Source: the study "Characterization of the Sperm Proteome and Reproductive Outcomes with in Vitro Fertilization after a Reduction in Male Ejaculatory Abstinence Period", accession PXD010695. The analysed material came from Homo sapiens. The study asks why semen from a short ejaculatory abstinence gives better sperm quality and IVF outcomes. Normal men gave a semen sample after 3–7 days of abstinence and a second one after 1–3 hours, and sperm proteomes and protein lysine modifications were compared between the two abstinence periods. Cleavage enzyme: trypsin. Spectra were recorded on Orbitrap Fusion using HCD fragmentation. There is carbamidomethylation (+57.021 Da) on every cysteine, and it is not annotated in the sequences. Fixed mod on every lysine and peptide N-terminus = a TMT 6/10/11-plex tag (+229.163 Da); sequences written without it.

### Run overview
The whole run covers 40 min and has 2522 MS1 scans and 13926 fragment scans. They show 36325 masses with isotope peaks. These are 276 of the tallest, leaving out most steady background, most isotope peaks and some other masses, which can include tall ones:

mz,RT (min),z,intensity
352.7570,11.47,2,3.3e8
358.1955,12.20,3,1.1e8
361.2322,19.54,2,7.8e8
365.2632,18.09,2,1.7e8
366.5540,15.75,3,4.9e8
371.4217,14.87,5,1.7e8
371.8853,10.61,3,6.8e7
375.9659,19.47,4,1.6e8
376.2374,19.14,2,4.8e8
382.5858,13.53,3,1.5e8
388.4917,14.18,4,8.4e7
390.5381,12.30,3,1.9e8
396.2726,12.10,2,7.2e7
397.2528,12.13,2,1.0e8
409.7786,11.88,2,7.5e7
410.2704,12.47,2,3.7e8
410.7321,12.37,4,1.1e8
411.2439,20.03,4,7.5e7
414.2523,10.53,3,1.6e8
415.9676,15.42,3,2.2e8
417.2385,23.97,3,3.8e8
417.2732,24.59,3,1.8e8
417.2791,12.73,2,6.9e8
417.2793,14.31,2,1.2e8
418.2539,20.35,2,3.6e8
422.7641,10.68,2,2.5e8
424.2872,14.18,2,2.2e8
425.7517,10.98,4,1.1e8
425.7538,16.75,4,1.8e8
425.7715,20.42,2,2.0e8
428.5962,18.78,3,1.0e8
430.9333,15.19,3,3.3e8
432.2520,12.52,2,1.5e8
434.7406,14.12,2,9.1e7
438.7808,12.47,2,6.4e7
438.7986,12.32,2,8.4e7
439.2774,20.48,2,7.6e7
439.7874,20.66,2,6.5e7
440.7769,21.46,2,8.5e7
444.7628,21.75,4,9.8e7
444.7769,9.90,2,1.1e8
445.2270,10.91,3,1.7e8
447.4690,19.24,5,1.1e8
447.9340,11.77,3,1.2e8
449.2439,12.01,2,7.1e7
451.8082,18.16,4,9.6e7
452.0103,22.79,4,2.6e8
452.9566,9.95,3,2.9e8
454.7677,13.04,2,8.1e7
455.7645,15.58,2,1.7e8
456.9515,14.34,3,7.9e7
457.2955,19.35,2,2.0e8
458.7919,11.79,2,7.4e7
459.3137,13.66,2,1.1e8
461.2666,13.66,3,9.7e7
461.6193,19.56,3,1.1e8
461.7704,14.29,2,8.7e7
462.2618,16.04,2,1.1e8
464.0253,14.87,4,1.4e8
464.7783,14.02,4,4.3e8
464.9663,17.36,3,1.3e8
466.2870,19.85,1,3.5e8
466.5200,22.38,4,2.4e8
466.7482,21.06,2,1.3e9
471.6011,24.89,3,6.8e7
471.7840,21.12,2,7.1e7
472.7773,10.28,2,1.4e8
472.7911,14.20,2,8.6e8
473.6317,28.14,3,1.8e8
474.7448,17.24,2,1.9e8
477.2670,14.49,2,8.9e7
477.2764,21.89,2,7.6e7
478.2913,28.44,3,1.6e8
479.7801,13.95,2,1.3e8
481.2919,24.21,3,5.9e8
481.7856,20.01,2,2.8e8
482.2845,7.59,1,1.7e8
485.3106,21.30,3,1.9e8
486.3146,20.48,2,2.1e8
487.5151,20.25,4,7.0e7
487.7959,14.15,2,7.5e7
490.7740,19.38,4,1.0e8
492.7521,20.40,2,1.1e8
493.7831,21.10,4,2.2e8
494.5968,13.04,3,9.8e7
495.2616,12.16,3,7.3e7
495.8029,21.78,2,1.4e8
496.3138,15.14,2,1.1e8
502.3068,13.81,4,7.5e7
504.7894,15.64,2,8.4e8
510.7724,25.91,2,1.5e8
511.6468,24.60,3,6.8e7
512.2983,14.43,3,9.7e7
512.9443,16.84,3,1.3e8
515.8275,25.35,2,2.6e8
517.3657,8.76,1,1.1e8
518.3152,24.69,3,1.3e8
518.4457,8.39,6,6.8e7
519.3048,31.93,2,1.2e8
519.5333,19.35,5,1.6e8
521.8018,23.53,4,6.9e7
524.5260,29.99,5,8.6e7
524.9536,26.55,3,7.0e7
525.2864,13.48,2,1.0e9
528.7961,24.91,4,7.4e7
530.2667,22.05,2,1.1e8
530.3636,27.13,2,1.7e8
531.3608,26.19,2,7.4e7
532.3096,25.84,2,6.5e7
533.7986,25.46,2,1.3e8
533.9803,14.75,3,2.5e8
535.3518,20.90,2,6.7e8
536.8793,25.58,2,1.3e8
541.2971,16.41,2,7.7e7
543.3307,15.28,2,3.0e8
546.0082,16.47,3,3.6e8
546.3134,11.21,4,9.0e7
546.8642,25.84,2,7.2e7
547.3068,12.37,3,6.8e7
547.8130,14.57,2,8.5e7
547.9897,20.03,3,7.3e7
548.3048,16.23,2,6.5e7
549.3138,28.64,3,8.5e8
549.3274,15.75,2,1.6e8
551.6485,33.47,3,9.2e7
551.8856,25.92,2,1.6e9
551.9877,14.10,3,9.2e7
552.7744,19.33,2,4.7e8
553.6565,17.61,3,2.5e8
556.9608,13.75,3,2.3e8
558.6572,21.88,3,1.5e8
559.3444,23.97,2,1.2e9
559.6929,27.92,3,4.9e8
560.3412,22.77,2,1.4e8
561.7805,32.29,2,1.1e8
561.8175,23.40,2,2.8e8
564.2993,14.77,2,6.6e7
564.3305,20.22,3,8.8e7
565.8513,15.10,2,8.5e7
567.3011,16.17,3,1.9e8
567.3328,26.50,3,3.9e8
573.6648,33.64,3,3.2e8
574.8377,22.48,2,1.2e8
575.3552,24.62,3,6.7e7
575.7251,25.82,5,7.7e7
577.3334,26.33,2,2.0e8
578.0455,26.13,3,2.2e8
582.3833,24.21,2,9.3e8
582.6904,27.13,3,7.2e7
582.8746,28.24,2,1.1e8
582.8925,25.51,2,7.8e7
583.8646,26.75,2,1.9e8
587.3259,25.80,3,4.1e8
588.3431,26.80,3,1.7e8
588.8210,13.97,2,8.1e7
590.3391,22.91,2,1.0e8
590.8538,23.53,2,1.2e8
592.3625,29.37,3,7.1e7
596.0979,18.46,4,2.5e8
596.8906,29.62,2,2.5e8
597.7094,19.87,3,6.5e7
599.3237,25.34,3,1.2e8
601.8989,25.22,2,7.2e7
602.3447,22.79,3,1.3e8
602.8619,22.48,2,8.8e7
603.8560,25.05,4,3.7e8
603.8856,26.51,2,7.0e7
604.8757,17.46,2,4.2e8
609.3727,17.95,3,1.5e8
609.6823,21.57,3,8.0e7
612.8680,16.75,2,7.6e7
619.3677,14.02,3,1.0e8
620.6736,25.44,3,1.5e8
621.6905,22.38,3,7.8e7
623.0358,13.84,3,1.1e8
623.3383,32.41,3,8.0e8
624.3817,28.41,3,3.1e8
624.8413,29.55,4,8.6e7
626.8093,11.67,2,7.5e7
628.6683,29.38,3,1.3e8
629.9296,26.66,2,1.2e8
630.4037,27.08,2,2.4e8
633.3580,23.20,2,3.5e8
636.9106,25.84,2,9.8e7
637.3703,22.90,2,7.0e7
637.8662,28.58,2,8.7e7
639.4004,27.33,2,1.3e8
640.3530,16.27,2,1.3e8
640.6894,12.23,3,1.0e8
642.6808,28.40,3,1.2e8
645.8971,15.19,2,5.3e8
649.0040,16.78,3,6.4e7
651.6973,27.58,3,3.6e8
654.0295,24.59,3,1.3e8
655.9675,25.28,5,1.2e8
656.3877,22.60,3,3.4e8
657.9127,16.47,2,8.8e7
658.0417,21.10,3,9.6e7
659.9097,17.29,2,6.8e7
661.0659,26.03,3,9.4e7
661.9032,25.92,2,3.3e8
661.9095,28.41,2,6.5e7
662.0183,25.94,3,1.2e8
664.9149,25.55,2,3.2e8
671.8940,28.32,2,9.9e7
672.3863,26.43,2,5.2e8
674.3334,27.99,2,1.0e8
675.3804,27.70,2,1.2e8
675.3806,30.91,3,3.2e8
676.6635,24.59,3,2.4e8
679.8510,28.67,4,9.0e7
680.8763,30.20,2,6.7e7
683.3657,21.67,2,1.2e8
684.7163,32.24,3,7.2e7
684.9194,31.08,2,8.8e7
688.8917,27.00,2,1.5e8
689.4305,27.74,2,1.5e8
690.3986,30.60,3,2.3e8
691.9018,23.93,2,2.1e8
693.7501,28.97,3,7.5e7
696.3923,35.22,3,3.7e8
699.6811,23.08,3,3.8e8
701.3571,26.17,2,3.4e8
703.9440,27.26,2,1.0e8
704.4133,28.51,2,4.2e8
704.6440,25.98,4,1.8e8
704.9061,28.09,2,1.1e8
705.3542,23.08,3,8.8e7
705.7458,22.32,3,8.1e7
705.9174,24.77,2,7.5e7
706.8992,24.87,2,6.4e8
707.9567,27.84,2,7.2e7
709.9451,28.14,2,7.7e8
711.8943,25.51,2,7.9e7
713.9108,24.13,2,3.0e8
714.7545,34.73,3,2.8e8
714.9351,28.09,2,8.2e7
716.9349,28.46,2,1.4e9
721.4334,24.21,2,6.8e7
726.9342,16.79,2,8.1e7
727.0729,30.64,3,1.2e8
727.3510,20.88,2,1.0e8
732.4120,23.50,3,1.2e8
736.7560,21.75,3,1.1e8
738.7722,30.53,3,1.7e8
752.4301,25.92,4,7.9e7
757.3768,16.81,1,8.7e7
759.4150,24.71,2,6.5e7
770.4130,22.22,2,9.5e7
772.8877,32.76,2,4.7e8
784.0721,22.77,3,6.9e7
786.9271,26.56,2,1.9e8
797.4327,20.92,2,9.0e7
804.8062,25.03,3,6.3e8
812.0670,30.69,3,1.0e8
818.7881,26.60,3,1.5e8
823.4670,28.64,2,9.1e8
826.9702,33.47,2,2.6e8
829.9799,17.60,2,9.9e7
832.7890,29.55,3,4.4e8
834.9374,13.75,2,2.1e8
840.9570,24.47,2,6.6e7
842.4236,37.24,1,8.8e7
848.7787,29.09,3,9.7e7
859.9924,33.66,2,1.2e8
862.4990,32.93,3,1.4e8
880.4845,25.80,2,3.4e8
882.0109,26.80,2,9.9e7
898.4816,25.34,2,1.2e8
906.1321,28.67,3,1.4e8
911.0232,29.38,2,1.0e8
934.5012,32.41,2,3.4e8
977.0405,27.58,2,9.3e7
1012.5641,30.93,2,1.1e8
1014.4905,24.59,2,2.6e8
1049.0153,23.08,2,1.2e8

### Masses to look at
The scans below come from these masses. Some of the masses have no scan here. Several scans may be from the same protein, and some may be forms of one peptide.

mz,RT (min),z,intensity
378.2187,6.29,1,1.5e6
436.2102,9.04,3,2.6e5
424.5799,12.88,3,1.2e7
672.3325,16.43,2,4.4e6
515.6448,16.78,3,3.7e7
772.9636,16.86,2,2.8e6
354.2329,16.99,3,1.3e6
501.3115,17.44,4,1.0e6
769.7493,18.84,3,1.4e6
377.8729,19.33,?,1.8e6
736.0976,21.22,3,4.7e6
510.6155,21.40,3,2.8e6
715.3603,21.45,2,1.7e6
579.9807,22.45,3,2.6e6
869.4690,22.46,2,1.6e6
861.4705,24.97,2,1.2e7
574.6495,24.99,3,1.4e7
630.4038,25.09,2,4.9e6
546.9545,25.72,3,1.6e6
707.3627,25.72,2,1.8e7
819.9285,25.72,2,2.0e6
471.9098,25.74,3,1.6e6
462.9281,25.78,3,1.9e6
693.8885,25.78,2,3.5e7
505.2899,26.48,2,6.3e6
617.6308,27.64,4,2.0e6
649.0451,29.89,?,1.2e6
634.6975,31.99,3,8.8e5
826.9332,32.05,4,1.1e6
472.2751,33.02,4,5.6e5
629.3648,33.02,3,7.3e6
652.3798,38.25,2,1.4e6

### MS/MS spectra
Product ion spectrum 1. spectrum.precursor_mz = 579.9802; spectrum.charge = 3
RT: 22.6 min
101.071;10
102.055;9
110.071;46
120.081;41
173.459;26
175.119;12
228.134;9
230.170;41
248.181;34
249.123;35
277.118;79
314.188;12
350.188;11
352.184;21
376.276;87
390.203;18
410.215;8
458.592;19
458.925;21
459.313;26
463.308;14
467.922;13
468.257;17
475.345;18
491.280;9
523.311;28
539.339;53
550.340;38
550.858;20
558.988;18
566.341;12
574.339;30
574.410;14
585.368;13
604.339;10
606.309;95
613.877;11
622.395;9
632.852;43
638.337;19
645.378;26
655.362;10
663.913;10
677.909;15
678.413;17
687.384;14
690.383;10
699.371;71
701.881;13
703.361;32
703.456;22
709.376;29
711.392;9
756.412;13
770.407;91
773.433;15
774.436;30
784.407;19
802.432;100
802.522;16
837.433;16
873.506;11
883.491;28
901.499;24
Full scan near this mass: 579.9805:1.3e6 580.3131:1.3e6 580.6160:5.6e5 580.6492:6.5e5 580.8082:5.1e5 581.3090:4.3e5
What each peak is:
- b5, 802.432
- b3, 606.309
- y1, 376.276
- imm F, 120.081
- cleaved tag, 230.170
- b4, 703.361
- y3-CH4SO, 574.339
- a5, 774.436
- y4, 709.376
- y2, 523.311
- b6-H2O, 883.491
- y4-CH4SO, 645.378
- y2-CH4SO, 459.313
- b6, 901.499
- y3, 638.337
- y5, 837.433
- y5-CH4SO, 773.433
- a6, 873.506
- imm Q, 101.071
- b2, 491.280
- y5-H2O(2+), 410.215
Peptide: FNDPVVQADM(+15.99)K
Confidence in the match: 99%
Also possible: none close

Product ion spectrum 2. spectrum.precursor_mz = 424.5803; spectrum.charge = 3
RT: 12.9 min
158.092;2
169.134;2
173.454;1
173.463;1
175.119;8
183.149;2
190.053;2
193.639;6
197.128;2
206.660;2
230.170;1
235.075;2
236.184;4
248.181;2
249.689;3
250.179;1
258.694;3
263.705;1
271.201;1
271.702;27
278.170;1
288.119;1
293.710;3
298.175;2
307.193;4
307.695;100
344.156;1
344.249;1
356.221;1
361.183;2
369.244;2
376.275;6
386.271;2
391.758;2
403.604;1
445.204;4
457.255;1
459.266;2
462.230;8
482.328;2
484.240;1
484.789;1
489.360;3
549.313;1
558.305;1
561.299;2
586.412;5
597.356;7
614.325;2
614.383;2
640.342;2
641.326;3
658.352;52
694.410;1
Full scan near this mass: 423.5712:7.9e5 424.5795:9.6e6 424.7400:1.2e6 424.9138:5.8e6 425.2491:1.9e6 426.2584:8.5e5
What each peak is:
- b3(2+), 307.695
- y6, 658.352
- y1, 175.119
- y4, 462.230
- b3-NH3, 597.356
- b1(2+), 193.639
- y4-NH3, 445.204
- y6-NH3, 641.326
- internal PV-CO, 169.134
- y5, 561.299
- b2-NH3, 482.328
- y6-H2O, 640.342
- internal PV, 197.128
- y3, 361.183
- y1-NH3, 158.092
- b3, 614.383
- internal PVT, 298.175
- b1, 386.271
- b7(2+), 484.789
- internal TGE, 288.119
- b8(2+), 549.313
- cleaved tag, 230.170
- b4(2+), 356.221
- y3-NH3, 344.156
- internal PVTGE, 484.240
- b4-NH3, 694.410
- b2(2+), 250.179
Peptide: RIDPVTGER
Confidence in the match: 99%
Also possible: none close

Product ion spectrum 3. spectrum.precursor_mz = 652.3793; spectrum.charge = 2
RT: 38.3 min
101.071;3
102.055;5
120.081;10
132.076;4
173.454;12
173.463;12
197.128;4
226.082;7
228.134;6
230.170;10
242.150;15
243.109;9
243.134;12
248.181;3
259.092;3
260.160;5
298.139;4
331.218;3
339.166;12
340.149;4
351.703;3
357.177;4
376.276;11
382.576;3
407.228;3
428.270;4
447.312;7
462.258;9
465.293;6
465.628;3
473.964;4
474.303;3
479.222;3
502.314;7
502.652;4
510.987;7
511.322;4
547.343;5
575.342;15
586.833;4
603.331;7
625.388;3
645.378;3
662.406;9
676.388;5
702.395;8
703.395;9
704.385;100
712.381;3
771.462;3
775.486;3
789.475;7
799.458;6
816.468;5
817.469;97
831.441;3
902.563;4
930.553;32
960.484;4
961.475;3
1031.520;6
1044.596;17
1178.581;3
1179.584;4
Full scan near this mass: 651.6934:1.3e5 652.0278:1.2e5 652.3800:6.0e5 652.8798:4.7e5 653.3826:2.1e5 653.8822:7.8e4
What each peak is:
- b4, 704.385
- b5, 817.469
- b6, 930.553
- b7, 1044.596
- b3, 575.342
- y2-H2O, 242.150
- y2-NH3, 243.134
- cleaved tag, 230.170
- internal NQ, 243.109
- b2, 462.258
- a5, 789.475
- internal LN, 228.134
- b5-H2O, 799.458
- y2, 260.160
- a4, 676.388
- a3, 547.343
- imm E, 102.055
- a6, 902.563
- y3-NH3, 357.177
- imm Q, 101.071
- b1, 331.218
- y6-NH3, 712.381
Peptide: TMLELLNQL
Confidence in the match: 50%
Also possible: TMLELINQL, probability 50%

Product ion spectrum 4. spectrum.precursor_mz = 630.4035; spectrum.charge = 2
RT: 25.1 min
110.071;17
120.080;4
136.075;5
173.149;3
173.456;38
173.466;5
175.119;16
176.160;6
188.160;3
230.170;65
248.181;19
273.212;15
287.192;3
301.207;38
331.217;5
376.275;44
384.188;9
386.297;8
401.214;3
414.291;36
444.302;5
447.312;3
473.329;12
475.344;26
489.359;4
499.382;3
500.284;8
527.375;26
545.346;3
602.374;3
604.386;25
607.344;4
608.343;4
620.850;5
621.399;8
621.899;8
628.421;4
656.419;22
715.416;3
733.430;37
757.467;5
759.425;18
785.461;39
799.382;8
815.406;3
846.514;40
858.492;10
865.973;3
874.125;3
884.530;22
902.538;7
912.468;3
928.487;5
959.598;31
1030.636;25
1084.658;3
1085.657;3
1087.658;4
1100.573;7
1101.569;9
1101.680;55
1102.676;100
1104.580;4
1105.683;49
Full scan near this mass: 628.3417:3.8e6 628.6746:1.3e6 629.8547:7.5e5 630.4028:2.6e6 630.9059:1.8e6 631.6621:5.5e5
What each peak is:
- cleaved tag, 230.170
- y1, 376.275
- y5, 846.514
- b5, 785.461
- b1, 301.207
- y4, 733.430
- b2, 414.291
- y6, 959.598
- y2, 475.344
- b3, 527.375
- y3, 604.386
- b6, 884.530
- b4, 656.419
- a1, 273.212
- a2, 386.297
- prec-H2O(2+)+i, 621.899
- prec-H2O(2+), 621.399
- a5, 757.467
- a4, 628.421
- a3, 499.382
- y4-H2O, 715.416
Peptide: ALLEEVK
Confidence in the match: 99%
Also possible: none close

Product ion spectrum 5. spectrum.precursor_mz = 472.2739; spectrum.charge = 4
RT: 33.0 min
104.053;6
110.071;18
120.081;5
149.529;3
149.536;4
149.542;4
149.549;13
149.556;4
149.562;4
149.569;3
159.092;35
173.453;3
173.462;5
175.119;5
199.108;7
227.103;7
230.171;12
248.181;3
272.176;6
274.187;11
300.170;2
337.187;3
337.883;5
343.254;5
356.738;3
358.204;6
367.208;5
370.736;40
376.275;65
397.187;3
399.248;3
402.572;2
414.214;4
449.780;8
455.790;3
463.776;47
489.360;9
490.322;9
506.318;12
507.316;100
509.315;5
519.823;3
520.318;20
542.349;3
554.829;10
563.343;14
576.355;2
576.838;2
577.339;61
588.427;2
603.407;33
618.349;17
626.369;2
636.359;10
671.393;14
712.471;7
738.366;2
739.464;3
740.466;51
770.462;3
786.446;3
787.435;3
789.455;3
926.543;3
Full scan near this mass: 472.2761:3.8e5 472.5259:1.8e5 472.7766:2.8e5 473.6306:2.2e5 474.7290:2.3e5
What each peak is:
- y2, 507.316
- y1, 376.275
- b7(2+), 577.339
- b4, 740.466
- b5(2+), 463.776
- b4(2+), 370.736
- imm W, 159.092
- b3, 603.407
- b6(2+), 520.318
- imm H, 110.071
- y3-H2O, 618.349
- cleaved tag, 230.171
- y3, 636.359
- b2, 490.322
- internal PE, 227.103
- internal PE-CO, 199.108
- a4, 712.471
- y4-H2O(2+), 358.204
- imm M, 104.053
- internal WI-CO, 272.176
- imm F, 120.081
- y4(2+), 367.208
- b1, 343.254
- internal WIN, 414.214
- b5, 926.543
- internal WI, 300.170
Peptide: LFLHWINPEMK
Confidence in the match: 99%
Also possible: none close

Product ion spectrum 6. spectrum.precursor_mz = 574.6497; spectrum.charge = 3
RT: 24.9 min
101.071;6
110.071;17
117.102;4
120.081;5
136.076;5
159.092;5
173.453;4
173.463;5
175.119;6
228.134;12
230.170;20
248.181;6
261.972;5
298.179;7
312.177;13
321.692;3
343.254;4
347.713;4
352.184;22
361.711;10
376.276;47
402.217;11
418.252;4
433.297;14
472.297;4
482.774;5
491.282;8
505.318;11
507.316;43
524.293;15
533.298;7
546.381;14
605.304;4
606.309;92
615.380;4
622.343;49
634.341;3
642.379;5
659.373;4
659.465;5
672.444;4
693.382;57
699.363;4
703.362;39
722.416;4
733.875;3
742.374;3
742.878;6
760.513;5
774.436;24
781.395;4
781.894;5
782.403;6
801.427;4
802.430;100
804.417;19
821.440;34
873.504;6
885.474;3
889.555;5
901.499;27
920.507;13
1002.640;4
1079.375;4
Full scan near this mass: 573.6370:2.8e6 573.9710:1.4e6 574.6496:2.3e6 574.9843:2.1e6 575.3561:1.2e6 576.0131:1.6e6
Compared with scan 1, this peptide measures about 15.99 Da lighter. Shared peaks include scan 1's b2, b3, b4, b5, b6 and y1. Moved by the same mass: scan 1's y2 to 507.316, y3 to 622.343, y4 to 693.382, y5 to 821.440.
What each peak is:
- b5, 802.430
- b3, 606.309
- y4, 693.382
- y3, 622.343
- y1, 376.276
- y2, 507.316
- b4, 703.362
- y5, 821.440
- b6, 901.499
- a5, 774.436
- cleaved tag, 230.170
- y5-NH3, 804.417
- y6, 920.507
- internal VQ, 228.134
- y5-H2O(2+), 402.217
- b2, 491.282
- a6, 873.504
- imm Q, 101.071
- imm F, 120.081
Peptide: FNDPVVQADMK
Confidence in the match: 99%
Also possible: none close
Another precursor seems to contribute: QQHVIETLIGK, 3+, precursor 575.36. Ions: y2 433.297, y3 546.381, y4 659.465, b4 722.416, y5 760.513, y6 889.555, y7 1002.640

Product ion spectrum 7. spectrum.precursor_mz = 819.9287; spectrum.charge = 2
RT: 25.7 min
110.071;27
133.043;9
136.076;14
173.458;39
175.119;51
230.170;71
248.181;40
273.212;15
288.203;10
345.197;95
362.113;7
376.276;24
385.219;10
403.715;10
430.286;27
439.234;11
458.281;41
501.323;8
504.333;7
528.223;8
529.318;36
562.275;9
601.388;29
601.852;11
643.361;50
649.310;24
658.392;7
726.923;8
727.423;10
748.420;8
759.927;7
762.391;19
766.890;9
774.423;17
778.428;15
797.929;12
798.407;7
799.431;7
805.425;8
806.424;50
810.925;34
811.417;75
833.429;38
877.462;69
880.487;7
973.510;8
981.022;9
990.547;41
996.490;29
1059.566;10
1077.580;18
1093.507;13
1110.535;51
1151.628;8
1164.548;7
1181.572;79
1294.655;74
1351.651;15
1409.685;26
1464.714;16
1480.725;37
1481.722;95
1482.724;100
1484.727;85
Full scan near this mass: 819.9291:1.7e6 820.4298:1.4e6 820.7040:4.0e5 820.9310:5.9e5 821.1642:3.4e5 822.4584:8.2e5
What each peak is:
- b1, 345.197
- y10, 1181.572
- prec-NH3(2+), 811.417
- y11, 1294.655
- cleaved tag, 230.170
- b6, 877.462
- y9, 1110.535
- y1, 175.119
- b5, 806.424
- b4, 643.361
- b2, 458.281
- b7, 990.547
- y7, 833.429
- b3, 529.318
- prec-H2O(2+), 810.925
- y8, 996.490
- a2, 430.286
- y5, 649.310
- y6, 762.391
- b8, 1077.580
- a5, 778.428
- b10, 1351.651
- imm Y, 136.076
- y9-NH3, 1093.507
- y3-NH3, 385.219
- y2, 288.203
- b8-H2O, 1059.566
- y4, 562.275
- imm C(cam), 133.043
- b7-NH3, 973.510
- a3, 501.323
- internal SCN, 362.113
- y10-NH3, 1164.548
Peptide: DIANYALSCNLR
Confidence in the match: 99%
Also possible: none close

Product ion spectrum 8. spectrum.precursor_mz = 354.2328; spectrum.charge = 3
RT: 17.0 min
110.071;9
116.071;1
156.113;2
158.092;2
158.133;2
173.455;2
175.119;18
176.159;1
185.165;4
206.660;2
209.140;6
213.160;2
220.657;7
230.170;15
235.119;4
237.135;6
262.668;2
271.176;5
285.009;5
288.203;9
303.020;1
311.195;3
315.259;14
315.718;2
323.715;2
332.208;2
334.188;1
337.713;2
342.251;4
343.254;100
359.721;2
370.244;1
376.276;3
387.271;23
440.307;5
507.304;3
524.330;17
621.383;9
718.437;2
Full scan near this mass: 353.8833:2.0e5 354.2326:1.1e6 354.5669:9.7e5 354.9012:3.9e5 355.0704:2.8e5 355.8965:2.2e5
What each peak is:
- b1, 343.254
- y3, 387.271
- y1, 175.119
- y4, 524.330
- cleaved tag, 230.170
- a1, 315.259
- y2, 288.203
- imm H, 110.071
- y5, 621.383
- internal HV, 237.135
- internal HV-CO, 209.140
- y2-NH3, 271.176
- b2, 440.307
- internal PH, 235.119
- internal VL-CO, 185.165
- y4-NH3, 507.304
- y5(2+), 311.195
- y1-NH3, 158.092
- y4(2+), 262.668
- internal VL, 213.160
- y6(2+), 359.721
- y6, 718.437
- b4(2+), 337.713
- y3-NH3, 370.244
- internal PHV, 334.188
Peptide: IPPHVLR
Confidence in the match: 99%
Also possible: none close

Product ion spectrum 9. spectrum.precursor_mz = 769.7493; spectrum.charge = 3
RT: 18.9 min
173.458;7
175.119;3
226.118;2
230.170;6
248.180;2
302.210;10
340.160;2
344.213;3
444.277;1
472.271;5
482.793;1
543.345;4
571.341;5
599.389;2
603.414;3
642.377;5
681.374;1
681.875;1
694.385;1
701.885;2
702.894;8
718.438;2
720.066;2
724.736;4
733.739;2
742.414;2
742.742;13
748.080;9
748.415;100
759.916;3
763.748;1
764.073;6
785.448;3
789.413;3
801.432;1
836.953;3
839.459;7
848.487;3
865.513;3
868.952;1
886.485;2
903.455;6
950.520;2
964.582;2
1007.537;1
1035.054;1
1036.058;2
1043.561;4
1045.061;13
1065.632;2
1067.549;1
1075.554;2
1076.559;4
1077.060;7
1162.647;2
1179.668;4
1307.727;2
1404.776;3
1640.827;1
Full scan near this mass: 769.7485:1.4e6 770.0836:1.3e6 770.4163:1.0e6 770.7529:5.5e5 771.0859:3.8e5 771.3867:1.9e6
What each peak is:
- prec-CH4SO(3+), 748.415
- y3(2+), 302.210
- y10(2+), 702.894
- b6-CH4SO, 839.459
- prec-NH3(3+), 764.073
- b6, 903.455
- cleaved tag, 230.170
- b3, 571.341
- b4, 642.377
- b2, 472.271
- y8, 1179.668
- a3, 543.345
- y5, 865.513
- y10, 1404.776
- y3, 603.414
- y11(2+), 759.916
- y1, 175.119
- b1, 344.213
- b5, 789.413
- y13-CH4SO(2+), 836.953
- y5-NH3, 848.487
- y7, 1065.632
- y6, 964.582
- y9, 1307.727
- y8-NH3, 1162.647
- internal NPQ, 340.160
- y4, 718.438
- prec-H2O(3+), 763.748
- b13-CH4SO, 1640.827
- y6(2+), 482.793
- y10-NH3(2+), 694.385
- a2, 444.277
- y13(2+), 868.952
Peptide: NQVAM(+15.99)NPQNTVFDAKR
Confidence in the match: 99%
Also possible: none close

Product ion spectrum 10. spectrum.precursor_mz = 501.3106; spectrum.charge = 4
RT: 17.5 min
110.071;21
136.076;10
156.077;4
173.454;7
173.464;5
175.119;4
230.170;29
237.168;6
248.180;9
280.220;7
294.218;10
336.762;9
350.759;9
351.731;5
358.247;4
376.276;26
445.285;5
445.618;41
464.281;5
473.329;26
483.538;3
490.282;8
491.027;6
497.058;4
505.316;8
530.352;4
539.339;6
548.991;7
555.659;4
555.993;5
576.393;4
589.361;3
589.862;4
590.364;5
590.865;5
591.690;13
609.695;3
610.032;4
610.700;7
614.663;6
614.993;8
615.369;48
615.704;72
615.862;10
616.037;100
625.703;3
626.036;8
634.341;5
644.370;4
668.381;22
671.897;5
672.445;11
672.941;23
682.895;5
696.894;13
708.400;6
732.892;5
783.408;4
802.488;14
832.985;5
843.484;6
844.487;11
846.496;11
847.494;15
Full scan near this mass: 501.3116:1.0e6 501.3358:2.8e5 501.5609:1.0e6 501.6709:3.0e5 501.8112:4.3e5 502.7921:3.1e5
What each peak is:
- b5(3+), 445.618
- cleaved tag, 230.170
- y1, 376.276
- y3, 668.381
- b1(2+), 294.218
- imm Y, 136.076
- y2, 505.316
- y7(2+), 708.400
- y4, 783.408
- y6(2+), 644.370
- b2(2+), 358.247
Peptide: KQFKDYEK
Confidence in the match: 99%
Also possible: none close

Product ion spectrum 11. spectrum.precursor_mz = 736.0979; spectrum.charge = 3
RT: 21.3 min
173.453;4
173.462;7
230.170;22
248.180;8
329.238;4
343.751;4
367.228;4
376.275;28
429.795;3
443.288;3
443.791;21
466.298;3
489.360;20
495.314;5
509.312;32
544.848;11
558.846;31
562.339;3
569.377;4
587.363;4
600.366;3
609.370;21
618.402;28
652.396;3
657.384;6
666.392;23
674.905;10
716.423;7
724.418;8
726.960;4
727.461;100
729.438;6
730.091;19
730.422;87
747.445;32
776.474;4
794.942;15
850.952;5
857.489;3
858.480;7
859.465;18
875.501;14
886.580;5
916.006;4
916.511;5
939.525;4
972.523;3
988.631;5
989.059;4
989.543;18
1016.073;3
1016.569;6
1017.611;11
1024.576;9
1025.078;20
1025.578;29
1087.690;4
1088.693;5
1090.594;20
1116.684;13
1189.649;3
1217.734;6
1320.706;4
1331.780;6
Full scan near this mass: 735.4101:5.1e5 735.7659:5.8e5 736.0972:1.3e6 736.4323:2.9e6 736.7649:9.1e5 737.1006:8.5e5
What each peak is:
- b9(2+), 730.422
- y4, 747.445
- b5(2+), 509.312
- b6(2+), 558.846
- y3, 618.402
- y1, 376.275
- b8(2+), 666.392
- cleaved tag, 230.170
- b4(2+), 443.791
- b7(2+), 609.370
- y7, 1090.594
- y2, 489.360
- prec-H2O(3+), 730.091
- y6, 989.543
- b11(2+), 859.465
- b10(2+), 794.942
- y5, 875.501
- b6, 1116.684
- b5, 1017.611
- y5-NH3, 858.480
- b8, 1331.780
- y4-H2O, 729.438
- b7, 1217.734
- b8-H2O(2+), 657.384
- a6, 1088.693
- b4, 886.580
- b11-NH3(2+), 850.952
- b12(2+)+i, 916.511
- y12(2+), 939.525
- b2(2+), 343.751
- b12(2+), 916.006
- y9, 1320.706
- b1, 329.238
- b7-H2O(2+), 600.366
- y6-NH3, 972.523
- y5-H2O, 857.489
Peptide: VKAEMVTNQEELK
Confidence in the match: 99%
Also possible: none close

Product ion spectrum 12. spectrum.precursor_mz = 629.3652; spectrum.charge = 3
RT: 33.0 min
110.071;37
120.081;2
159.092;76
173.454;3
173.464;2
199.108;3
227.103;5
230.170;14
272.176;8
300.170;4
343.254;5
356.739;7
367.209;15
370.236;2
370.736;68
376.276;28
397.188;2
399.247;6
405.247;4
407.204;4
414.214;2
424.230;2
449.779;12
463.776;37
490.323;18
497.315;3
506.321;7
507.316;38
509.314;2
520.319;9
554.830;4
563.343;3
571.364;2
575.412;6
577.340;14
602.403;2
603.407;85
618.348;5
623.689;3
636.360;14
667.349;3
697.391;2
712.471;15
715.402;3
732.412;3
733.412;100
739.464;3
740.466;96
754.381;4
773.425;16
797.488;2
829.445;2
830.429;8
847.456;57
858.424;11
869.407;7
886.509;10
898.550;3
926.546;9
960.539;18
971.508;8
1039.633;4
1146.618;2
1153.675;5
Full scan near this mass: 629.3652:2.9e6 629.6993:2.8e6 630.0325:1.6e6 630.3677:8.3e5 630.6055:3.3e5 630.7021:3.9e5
Same neutral mass as scan 5, in a different charge state and at about the same time. Recurring here: scan 5's b5, b5(2+), b6(2+), b7(2+), y1, y2, y3 and y4(2+).
What each peak is:
- y4, 733.412
- b4, 740.466
- b3, 603.407
- imm W, 159.092
- b4(2+), 370.736
- y5, 847.456
- y2, 507.316
- b5(2+), 463.776
- imm H, 110.071
- y1, 376.276
- y6, 960.539
- b2, 490.323
- y4(2+), 367.209
- a4, 712.471
- y3, 636.360
- cleaved tag, 230.170
- b7(2+), 577.340
- b6(2+), 520.319
- b5, 926.546
- internal WI-CO, 272.176
- y5-NH3, 830.429
- a3, 575.412
- internal PE, 227.103
- y3-H2O, 618.348
- b1, 343.254
- b7, 1153.675
- b6, 1039.633
- internal WI, 300.170
- internal PE-CO, 199.108
- prec-NH3(3+), 623.689
- y4-H2O, 715.402
- a5, 898.550
- y7, 1146.618
- internal WIN, 414.214
- y5(2+), 424.230
- y5-H2O, 829.445
- imm F, 120.081
Peptide: LFLHWINPEMK
Confidence in the match: 99%
Also possible: none close

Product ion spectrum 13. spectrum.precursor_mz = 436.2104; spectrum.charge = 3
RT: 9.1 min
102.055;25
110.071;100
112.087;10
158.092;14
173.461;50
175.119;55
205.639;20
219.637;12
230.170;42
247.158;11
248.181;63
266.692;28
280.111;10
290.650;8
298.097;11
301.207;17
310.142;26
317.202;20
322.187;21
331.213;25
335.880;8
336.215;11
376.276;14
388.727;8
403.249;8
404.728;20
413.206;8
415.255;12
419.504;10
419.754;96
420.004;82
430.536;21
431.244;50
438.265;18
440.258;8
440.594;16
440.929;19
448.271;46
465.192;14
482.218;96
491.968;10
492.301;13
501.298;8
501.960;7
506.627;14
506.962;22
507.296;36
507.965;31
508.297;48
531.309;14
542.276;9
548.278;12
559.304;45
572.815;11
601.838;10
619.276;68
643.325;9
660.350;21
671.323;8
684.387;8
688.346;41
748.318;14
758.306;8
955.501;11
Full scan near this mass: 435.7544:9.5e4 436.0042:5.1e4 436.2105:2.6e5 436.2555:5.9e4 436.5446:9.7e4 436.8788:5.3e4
What each peak is:
- imm H, 110.071
- y3, 482.218
- y4, 619.276
- y1, 175.119
- b2, 431.244
- b3, 559.304
- cleaved tag, 230.170
- b4, 688.346
- y4(2+), 310.142
- imm E, 102.055
- y2, 322.187
- prec-NH3(3+), 430.536
- a4, 660.350
- b1, 317.202
- y5, 748.318
- y1-NH3, 158.092
- y3-NH3, 465.192
- a3, 531.309
- imm R-NH3, 112.087
- b3-NH3, 542.276
- a2, 403.249
- b4-NH3, 671.323
- b5(2+), 413.206
Peptide: SNQEHCFR
Confidence in the match: 99%
Also possible: none close

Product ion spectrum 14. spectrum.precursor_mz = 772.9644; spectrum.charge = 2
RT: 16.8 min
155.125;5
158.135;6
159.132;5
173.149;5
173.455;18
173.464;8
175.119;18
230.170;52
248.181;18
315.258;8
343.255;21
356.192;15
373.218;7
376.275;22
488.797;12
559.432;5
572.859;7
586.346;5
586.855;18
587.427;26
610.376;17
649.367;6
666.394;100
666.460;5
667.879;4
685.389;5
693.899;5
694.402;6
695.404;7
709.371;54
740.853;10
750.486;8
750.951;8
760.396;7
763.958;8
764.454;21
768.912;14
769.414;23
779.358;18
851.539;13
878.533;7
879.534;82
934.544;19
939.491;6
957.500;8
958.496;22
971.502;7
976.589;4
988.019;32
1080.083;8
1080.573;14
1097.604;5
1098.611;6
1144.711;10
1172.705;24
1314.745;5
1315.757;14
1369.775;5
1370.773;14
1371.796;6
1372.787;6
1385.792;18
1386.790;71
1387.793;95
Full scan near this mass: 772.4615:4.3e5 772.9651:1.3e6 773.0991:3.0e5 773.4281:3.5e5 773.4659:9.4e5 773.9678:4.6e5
What each peak is:
- y6, 666.394
- b3, 879.534
- cleaved tag, 230.170
- b1, 587.427
- b6, 1172.705
- y8, 958.496
- prec-NH3(2+), 764.454
- b6(2+), 586.855
- y1, 175.119
- y3-NH3, 356.192
- a3, 851.539
- b4(2+), 488.797
- a6, 1144.711
- prec-H2O(2+), 763.958
- b2, 750.486
- y3, 373.218
- y6-NH3, 649.367
- a1, 559.432
- b4, 976.589
Peptide: KYEPPVPTR
Confidence in the match: 95%
Also possible: none close

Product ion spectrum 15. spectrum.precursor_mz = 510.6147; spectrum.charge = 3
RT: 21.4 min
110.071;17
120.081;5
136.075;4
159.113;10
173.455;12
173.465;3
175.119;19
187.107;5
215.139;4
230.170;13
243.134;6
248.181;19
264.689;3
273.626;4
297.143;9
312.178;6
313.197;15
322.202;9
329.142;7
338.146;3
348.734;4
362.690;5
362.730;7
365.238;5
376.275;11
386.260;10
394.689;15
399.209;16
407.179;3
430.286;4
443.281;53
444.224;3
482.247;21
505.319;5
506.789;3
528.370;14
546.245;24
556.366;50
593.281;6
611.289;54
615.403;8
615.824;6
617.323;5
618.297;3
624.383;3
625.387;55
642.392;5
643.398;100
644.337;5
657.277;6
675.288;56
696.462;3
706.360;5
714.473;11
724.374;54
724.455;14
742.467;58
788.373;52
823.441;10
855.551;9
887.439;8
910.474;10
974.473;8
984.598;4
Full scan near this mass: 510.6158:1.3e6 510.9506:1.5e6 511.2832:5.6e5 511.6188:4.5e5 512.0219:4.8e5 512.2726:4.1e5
What each peak is:
- b5, 643.398
- b6, 742.467
- y5, 675.288
- b5-H2O, 625.387
- y5-CH4SO, 611.289
- y6-CH4SO, 724.374
- b3, 443.281
- y6, 788.373
- b4, 556.366
- y4, 546.245
- y4-CH4SO, 482.247
- y1, 175.119
- imm H, 110.071
- y3, 399.209
- y6(2+), 394.689
- b6-H2O, 724.455
- a4, 528.370
- cleaved tag, 230.170
- a6, 714.473
- internal SV-CO, 159.113
- y8-CH4SO, 910.474
- b2, 386.260
- y7-CH4SO, 823.441
- b7, 855.551
- y8, 974.473
- a5, 615.403
- y7, 887.439
- y5-H2O(2+), 329.142
- y2, 312.178
- y5-H2O, 657.277
- internal LE, 243.134
- y6-CH4SO(2+), 362.690
- internal SV, 187.107
- y4(2+), 273.626
- b8, 984.598
- internal LE-CO, 215.139
- y5(2+), 338.146
- y7(2+), 444.224
Peptide: GVGISVLEM(+15.99)SHR
Confidence in the match: 99%
Also possible: none close

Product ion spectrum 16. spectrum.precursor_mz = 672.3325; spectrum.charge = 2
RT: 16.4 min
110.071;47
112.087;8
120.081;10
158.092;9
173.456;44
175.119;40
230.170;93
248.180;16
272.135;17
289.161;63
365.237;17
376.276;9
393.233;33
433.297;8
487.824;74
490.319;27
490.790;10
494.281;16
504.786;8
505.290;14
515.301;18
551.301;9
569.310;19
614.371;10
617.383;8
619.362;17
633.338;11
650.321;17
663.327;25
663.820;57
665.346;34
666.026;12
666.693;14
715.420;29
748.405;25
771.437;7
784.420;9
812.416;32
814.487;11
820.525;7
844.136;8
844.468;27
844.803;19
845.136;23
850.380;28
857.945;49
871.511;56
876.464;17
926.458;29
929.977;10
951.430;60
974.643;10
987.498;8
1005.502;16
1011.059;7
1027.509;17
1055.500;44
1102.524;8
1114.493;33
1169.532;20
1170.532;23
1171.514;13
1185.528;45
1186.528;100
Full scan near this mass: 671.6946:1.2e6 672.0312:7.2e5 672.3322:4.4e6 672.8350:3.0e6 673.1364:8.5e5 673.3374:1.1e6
What each peak is:
- cleaved tag, 230.170
- y2, 289.161
- y8, 951.430
- prec-NH3(2+), 663.820
- b7, 1055.500
- y1, 175.119
- b4, 665.346
- b1, 393.233
- b5, 812.416
- b6, 926.458
- y7, 850.380
- prec-H2O(2+), 663.327
- a7, 1027.509
- a1, 365.237
- y2-NH3, 272.135
- b2, 494.281
- imm F, 120.081
- a5, 784.420
- y1-NH3, 158.092
- b3, 551.301
- imm R-NH3, 112.087
Peptide: YTGNFNENR
Confidence in the match: 99%
Also possible: none close
Another precursor seems to contribute: GVEVTVGHEQEEGGK, 3+, precursor 671.70. Ions: y1 376.276, y2 433.297, y3 490.319, b3 515.301, b4 614.371, y4 619.362, b5 715.420, y5 748.405, b6 814.487, b7 871.511, y6 876.464, y7 1005.502

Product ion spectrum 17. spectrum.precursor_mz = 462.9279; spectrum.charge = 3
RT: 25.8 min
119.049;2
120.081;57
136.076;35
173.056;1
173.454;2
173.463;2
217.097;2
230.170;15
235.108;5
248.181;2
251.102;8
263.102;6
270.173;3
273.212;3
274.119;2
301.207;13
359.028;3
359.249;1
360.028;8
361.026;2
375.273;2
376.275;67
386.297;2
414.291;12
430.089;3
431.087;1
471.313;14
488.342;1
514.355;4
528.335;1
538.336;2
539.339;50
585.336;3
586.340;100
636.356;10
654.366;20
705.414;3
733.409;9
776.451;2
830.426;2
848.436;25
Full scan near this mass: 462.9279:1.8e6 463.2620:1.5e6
What each peak is:
- b4, 586.340
- y1, 376.275
- imm F, 120.081
- y2, 539.339
- imm Y, 136.076
- b6, 848.436
- y3, 654.366
- cleaved tag, 230.170
- b3, 471.313
- b1, 301.207
- b2, 414.291
- y3-H2O, 636.356
- b5, 733.409
- internal DF, 263.102
- internal DF-CO, 235.108
- a5, 705.414
- y2(2+), 270.173
- a1, 273.212
- b6-H2O, 830.426
- a2, 386.297
- internal GD, 173.056
- y1-NH3, 359.249
Peptide: ALGDFDYK
Confidence in the match: 99%
Also possible: none close

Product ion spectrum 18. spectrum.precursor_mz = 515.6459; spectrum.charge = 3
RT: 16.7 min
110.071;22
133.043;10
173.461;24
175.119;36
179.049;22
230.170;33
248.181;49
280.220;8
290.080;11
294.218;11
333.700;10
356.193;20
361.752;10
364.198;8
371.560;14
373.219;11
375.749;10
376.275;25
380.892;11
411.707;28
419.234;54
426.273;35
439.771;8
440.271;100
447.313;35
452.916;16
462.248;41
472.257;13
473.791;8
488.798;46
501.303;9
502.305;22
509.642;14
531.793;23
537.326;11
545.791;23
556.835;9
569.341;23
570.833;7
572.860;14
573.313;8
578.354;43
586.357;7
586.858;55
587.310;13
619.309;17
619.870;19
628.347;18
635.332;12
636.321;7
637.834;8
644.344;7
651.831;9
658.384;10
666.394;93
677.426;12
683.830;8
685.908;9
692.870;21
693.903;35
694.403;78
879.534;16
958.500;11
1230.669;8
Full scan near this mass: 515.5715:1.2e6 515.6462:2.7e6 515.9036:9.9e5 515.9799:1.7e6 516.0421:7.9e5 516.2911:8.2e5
Same neutral mass as scan 14, in a different charge state and at about the same time. Recurring here: that scan's b3, b4(2+), b6(2+), y1, y3, y6 and y8.
What each peak is:
- b3(2+), 440.271
- y6, 666.394
- b6(2+), 586.858
- b4(2+), 488.798
- y1, 175.119
- cleaved tag, 230.170
- y5, 569.341
- y3-NH3, 356.193
- b3, 879.534
- prec-H2O(3+), 509.642
- y3, 373.219
- b5(2+), 537.326
- y8, 958.500
- b1(2+), 294.218
- y6(2+), 333.700
- b2(2+), 375.749
- b8(2+), 685.908
Peptide: KYEPPVPTR
Confidence in the match: 99%
Also possible: none close

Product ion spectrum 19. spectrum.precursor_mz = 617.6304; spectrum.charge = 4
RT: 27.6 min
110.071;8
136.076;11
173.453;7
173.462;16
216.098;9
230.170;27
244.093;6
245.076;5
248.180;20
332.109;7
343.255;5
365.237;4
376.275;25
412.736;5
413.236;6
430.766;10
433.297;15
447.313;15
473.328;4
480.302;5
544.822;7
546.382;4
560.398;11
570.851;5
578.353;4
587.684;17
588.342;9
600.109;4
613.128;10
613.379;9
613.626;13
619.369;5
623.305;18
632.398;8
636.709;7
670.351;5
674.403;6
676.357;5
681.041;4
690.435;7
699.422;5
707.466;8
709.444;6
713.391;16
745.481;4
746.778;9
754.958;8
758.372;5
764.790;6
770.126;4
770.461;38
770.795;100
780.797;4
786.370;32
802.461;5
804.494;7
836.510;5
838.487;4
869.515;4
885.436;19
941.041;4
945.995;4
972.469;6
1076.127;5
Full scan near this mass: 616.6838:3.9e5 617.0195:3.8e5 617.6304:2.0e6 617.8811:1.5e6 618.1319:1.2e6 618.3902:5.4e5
What each peak is:
- cleaved tag, 230.170
- y1, 376.275
- b10(3+), 587.684
- y2, 447.313
- prec-NH3(4+)+i, 613.626
- y3, 560.398
- prec-H2O(4+), 613.128
- b4(2+), 430.766
- prec-NH3(4+), 613.379
- b7(2+), 588.342
- y4, 707.466
- y9(2+), 754.958
- b11(3+), 636.709
- y8(2+), 690.435
- y10(2+), 804.494
- b6(2+), 544.822
- b12(3+), 674.403
- y5, 836.510
- b5(2+), 480.302
- y13(2+), 941.041
Peptide: KGSEVESVKEFLAK
Confidence in the match: 99%
Also possible: none close

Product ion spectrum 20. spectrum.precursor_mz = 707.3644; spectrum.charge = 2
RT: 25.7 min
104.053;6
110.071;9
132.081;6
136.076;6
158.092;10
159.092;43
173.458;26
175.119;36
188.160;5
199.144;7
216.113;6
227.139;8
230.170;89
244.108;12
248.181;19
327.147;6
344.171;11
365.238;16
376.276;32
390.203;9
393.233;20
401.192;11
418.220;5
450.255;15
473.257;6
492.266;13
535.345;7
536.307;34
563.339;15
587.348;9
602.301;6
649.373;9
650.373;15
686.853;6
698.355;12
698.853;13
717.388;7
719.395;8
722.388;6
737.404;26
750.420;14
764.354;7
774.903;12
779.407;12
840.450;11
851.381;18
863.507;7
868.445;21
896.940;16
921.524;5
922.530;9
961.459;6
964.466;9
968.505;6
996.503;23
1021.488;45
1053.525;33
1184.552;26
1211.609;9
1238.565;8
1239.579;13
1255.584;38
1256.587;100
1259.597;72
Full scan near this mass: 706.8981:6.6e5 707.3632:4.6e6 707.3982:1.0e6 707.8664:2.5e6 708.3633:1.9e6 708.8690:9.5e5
What each peak is:
- cleaved tag, 230.170
- y9, 1021.488
- imm W, 159.092
- y1, 175.119
- b8, 1053.525
- b5, 737.404
- b7, 996.503
- b6, 868.445
- b1, 393.233
- y7, 851.381
- a1, 365.238
- b2, 450.255
- b3, 563.339
- b4, 650.373
- prec-NH3(2+), 698.853
- prec-H2O(2+), 698.355
- a6, 840.450
- y3-NH3, 401.192
- y2-NH3, 344.171
- y1-NH3, 158.092
- y8, 964.466
- b5-H2O, 719.395
- y6, 764.354
- a3, 535.345
- a7, 968.505
- imm Y, 136.076
- imm M, 104.053
- y3, 418.220
Peptide: YGLSSMQGWR
Confidence in the match: 99%
Also possible: none close

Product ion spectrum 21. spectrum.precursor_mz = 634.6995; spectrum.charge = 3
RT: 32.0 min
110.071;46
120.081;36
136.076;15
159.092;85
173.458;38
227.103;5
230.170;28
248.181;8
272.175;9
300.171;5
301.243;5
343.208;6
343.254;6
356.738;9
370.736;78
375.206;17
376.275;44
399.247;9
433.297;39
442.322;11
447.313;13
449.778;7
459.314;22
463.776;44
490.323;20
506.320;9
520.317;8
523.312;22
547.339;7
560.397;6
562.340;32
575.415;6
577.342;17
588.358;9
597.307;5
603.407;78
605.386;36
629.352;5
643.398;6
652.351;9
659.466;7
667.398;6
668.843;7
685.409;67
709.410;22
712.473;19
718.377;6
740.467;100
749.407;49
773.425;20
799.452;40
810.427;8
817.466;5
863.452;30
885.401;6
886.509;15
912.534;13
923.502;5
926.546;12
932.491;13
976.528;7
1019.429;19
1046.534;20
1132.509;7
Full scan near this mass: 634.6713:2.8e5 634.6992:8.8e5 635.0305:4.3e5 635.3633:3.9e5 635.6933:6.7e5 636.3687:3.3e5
Against scan 12, this peptide measures about 16.00 Da heavier. The peaks in common include scan 12's b3, b4, b4(2+), b5, b5(2+), b6(2+), b7(2+) and y1. Shifted by that mass, divided by the ion's charge: scan 12's y2 to 523.312, y3 to 652.351, y4 to 749.407, y4(2+) to 375.206, y5 to 863.452.
What each peak is:
- b4, 740.467
- imm W, 159.092
- b4(2+), 370.736
- b3, 603.407
- y4-CH4SO, 685.409
- y4, 749.407
- imm H, 110.071
- y1, 376.275
- b5(2+), 463.776
- y5-CH4SO, 799.452
- imm F, 120.081
- y5, 863.452
- cleaved tag, 230.170
- y2, 523.312
- y2-CH4SO, 459.314
- b2, 490.323
- a4, 712.473
- y4(2+), 375.206
- b7(2+), 577.342
- y6-CH4SO, 912.534
- b5, 926.546
- y3, 652.351
- y3-CH4SO, 588.358
- internal WI-CO, 272.175
- b6(2+), 520.317
- y6, 976.528
- b1, 343.254
- a3, 575.415
- y4-CH4SO(2+), 343.208
- internal PE, 227.103
- internal WI, 300.171
Peptide: LFLHWINPEM(+15.99)K
Confidence in the match: 99%
Also possible: none close

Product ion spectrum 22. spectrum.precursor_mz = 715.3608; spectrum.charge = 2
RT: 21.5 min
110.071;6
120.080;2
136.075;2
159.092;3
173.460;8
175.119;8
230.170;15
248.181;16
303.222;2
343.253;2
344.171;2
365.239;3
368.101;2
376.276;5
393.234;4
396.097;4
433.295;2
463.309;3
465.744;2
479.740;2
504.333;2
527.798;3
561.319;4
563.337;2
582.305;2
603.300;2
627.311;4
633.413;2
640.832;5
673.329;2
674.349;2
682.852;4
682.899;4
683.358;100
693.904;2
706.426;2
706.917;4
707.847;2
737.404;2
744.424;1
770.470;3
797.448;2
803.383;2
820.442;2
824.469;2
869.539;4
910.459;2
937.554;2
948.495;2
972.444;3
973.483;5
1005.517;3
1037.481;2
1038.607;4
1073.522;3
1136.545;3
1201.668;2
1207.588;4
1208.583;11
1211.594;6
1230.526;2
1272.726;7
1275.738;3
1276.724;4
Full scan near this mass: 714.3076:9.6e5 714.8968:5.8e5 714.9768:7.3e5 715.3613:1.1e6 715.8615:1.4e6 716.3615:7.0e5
Compared with scan 20, this peptide measures about 15.99 Da heavier. Recurring here: that scan's b1, b3, b5 and y1. Shifted by that mass: that scan's y9 to 1037.481.
What each peak is:
- prec-CH4SO(2+), 683.358
- cleaved tag, 230.170
- y1, 175.119
- y9-CH4SO, 973.483
- b1, 393.234
- a1, 365.239
- imm W, 159.092
- b8-CH4SO, 1005.517
- b6-CH4SO, 820.442
- b7-CH4SO, 948.495
- b3, 563.337
- y9, 1037.481
- y7-CH4SO, 803.383
- b5, 737.404
- imm Y, 136.075
- y2-NH3, 344.171
Peptide: YGLSSM(+15.99)QGWR
Confidence in the match: 90%
Also possible: none close

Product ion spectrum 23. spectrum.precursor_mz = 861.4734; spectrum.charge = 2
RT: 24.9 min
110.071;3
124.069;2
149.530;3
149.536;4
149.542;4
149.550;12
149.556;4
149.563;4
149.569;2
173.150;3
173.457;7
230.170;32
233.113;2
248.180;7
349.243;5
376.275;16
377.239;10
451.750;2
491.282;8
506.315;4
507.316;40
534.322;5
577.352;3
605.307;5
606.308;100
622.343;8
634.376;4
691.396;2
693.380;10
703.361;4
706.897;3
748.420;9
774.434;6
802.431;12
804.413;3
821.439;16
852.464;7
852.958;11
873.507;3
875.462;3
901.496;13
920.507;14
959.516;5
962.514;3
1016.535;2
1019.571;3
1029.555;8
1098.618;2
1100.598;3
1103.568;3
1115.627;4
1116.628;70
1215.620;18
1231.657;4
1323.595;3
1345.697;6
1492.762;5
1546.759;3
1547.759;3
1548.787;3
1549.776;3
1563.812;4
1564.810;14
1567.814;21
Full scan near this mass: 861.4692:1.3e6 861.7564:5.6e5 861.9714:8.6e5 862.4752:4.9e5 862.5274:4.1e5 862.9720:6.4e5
Same neutral mass as scan 6, in a different charge state and at about the same time. Recurring here: that scan's b5, b6, y1, y2, y3, y4, y5 and y6.
What each peak is:
- b3, 606.308
- y8, 1116.628
- y2, 507.316
- cleaved tag, 230.170
- b9, 1215.620
- y5, 821.439
- y1, 376.275
- y6, 920.507
- b6, 901.496
- b5, 802.431
- prec-NH3(2+), 852.958
- b1, 377.239
- y4, 693.380
- b2, 491.282
- y3, 622.343
- b7, 1029.555
- prec-H2O(2+), 852.464
- a5, 774.434
- y10, 1345.697
- a1, 349.243
- y9, 1231.657
- b4, 703.361
- b8, 1100.598
- y5-NH3, 804.413
- a6, 873.507
- y7, 1019.571
- y6-H2O(2+), 451.750
- y8-H2O, 1098.618
Peptide: FNDPVVQADMK
Confidence in the match: 99%
Also possible: none close

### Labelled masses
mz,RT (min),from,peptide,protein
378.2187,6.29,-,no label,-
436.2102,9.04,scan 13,SNQEHCFR,CFAP43
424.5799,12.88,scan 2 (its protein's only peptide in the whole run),RIDPVTGER,AK8 (rests on one peptide)
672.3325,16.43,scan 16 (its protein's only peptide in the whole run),YTGNFNENR,MORN2 (rests on one peptide)
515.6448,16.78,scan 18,KYEPPVPTR,PSMC1
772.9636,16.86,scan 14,KYEPPVPTR,PSMC1
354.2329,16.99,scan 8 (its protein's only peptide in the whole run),IPPHVLR,ARFGEF3 (rests on one peptide)
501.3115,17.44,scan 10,KQFKDYEK,CFAP43
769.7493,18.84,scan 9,NQVAM(+15.99)NPQNTVFDAKR,HSPA1L
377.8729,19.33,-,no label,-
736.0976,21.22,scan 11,VKAEMVTNQEELK,CFAP43
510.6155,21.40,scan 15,GVGISVLEM(+15.99)SHR,PSAT1
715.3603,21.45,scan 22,YGLSSM(+15.99)QGWR,PPM1A (or a close relative)
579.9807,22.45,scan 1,FNDPVVQADM(+15.99)K,HSPA1L
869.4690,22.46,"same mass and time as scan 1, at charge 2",FNDPVVQADM(+15.99)K,HSPA1L
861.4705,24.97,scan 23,FNDPVVQADMK,HSPA1L
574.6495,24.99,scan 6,FNDPVVQADMK,HSPA1L
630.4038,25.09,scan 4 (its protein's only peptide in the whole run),ALLEEVK,KIFBP (rests on one peptide)
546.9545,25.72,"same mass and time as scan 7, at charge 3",DIANYALSCNLR,CFAP43
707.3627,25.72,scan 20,YGLSSMQGWR,PPM1A (or a close relative)
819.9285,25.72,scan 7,DIANYALSCNLR,CFAP43
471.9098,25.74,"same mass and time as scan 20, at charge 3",YGLSSMQGWR,PPM1A (or a close relative)
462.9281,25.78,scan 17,ALGDFDYK,PPM1A
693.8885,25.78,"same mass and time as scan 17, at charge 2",ALGDFDYK,PPM1A
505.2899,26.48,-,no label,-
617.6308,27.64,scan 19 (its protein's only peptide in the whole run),KGSEVESVKEFLAK,PRKACB (rests on one peptide)
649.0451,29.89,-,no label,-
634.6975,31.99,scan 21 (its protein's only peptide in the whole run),LFLHWINPEM(+15.99)K,SPATA31F3 (rests on one peptide)
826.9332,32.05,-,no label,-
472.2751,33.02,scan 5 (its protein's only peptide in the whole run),LFLHWINPEMK,SPATA31F3 (rests on one peptide)
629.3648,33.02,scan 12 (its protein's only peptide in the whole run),LFLHWINPEMK,SPATA31F3 (rests on one peptide)
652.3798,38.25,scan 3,TMLELLNQL (I or L uncertain),PSMC1 (or a close relative)

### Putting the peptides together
- Scans 1, 6, 9 and 23: 2 peptides of Heat shock 70 kDa protein 1-like (HSPA1L, P34931). These scans cover residues 59-74 and 80-90 of its 641 residues.
- Scans 3, 14 and 18: 2 peptides of 26S proteasome regulatory subunit 4 (PSMC1, P62191). These scans cover residues 24-32 and 308-316 of its 440 residues. 1 of the peptides could also come from a close relative.
- Scans 7, 10, 11 and 13: 4 peptides of Cilia- and flagella-associated protein 43 (CFAP43, Q8NDM7). These scans cover residues 186-193, 1159-1166, 1212-1224 and 1583-1594 of its 1665 residues.
- Scans 17, 20 and 22: 2 peptides of Protein phosphatase 1A (PPM1A, P35813). These scans cover residues 24-33 and 196-203 of its 382 residues. 1 of the peptides could also come from a close relative.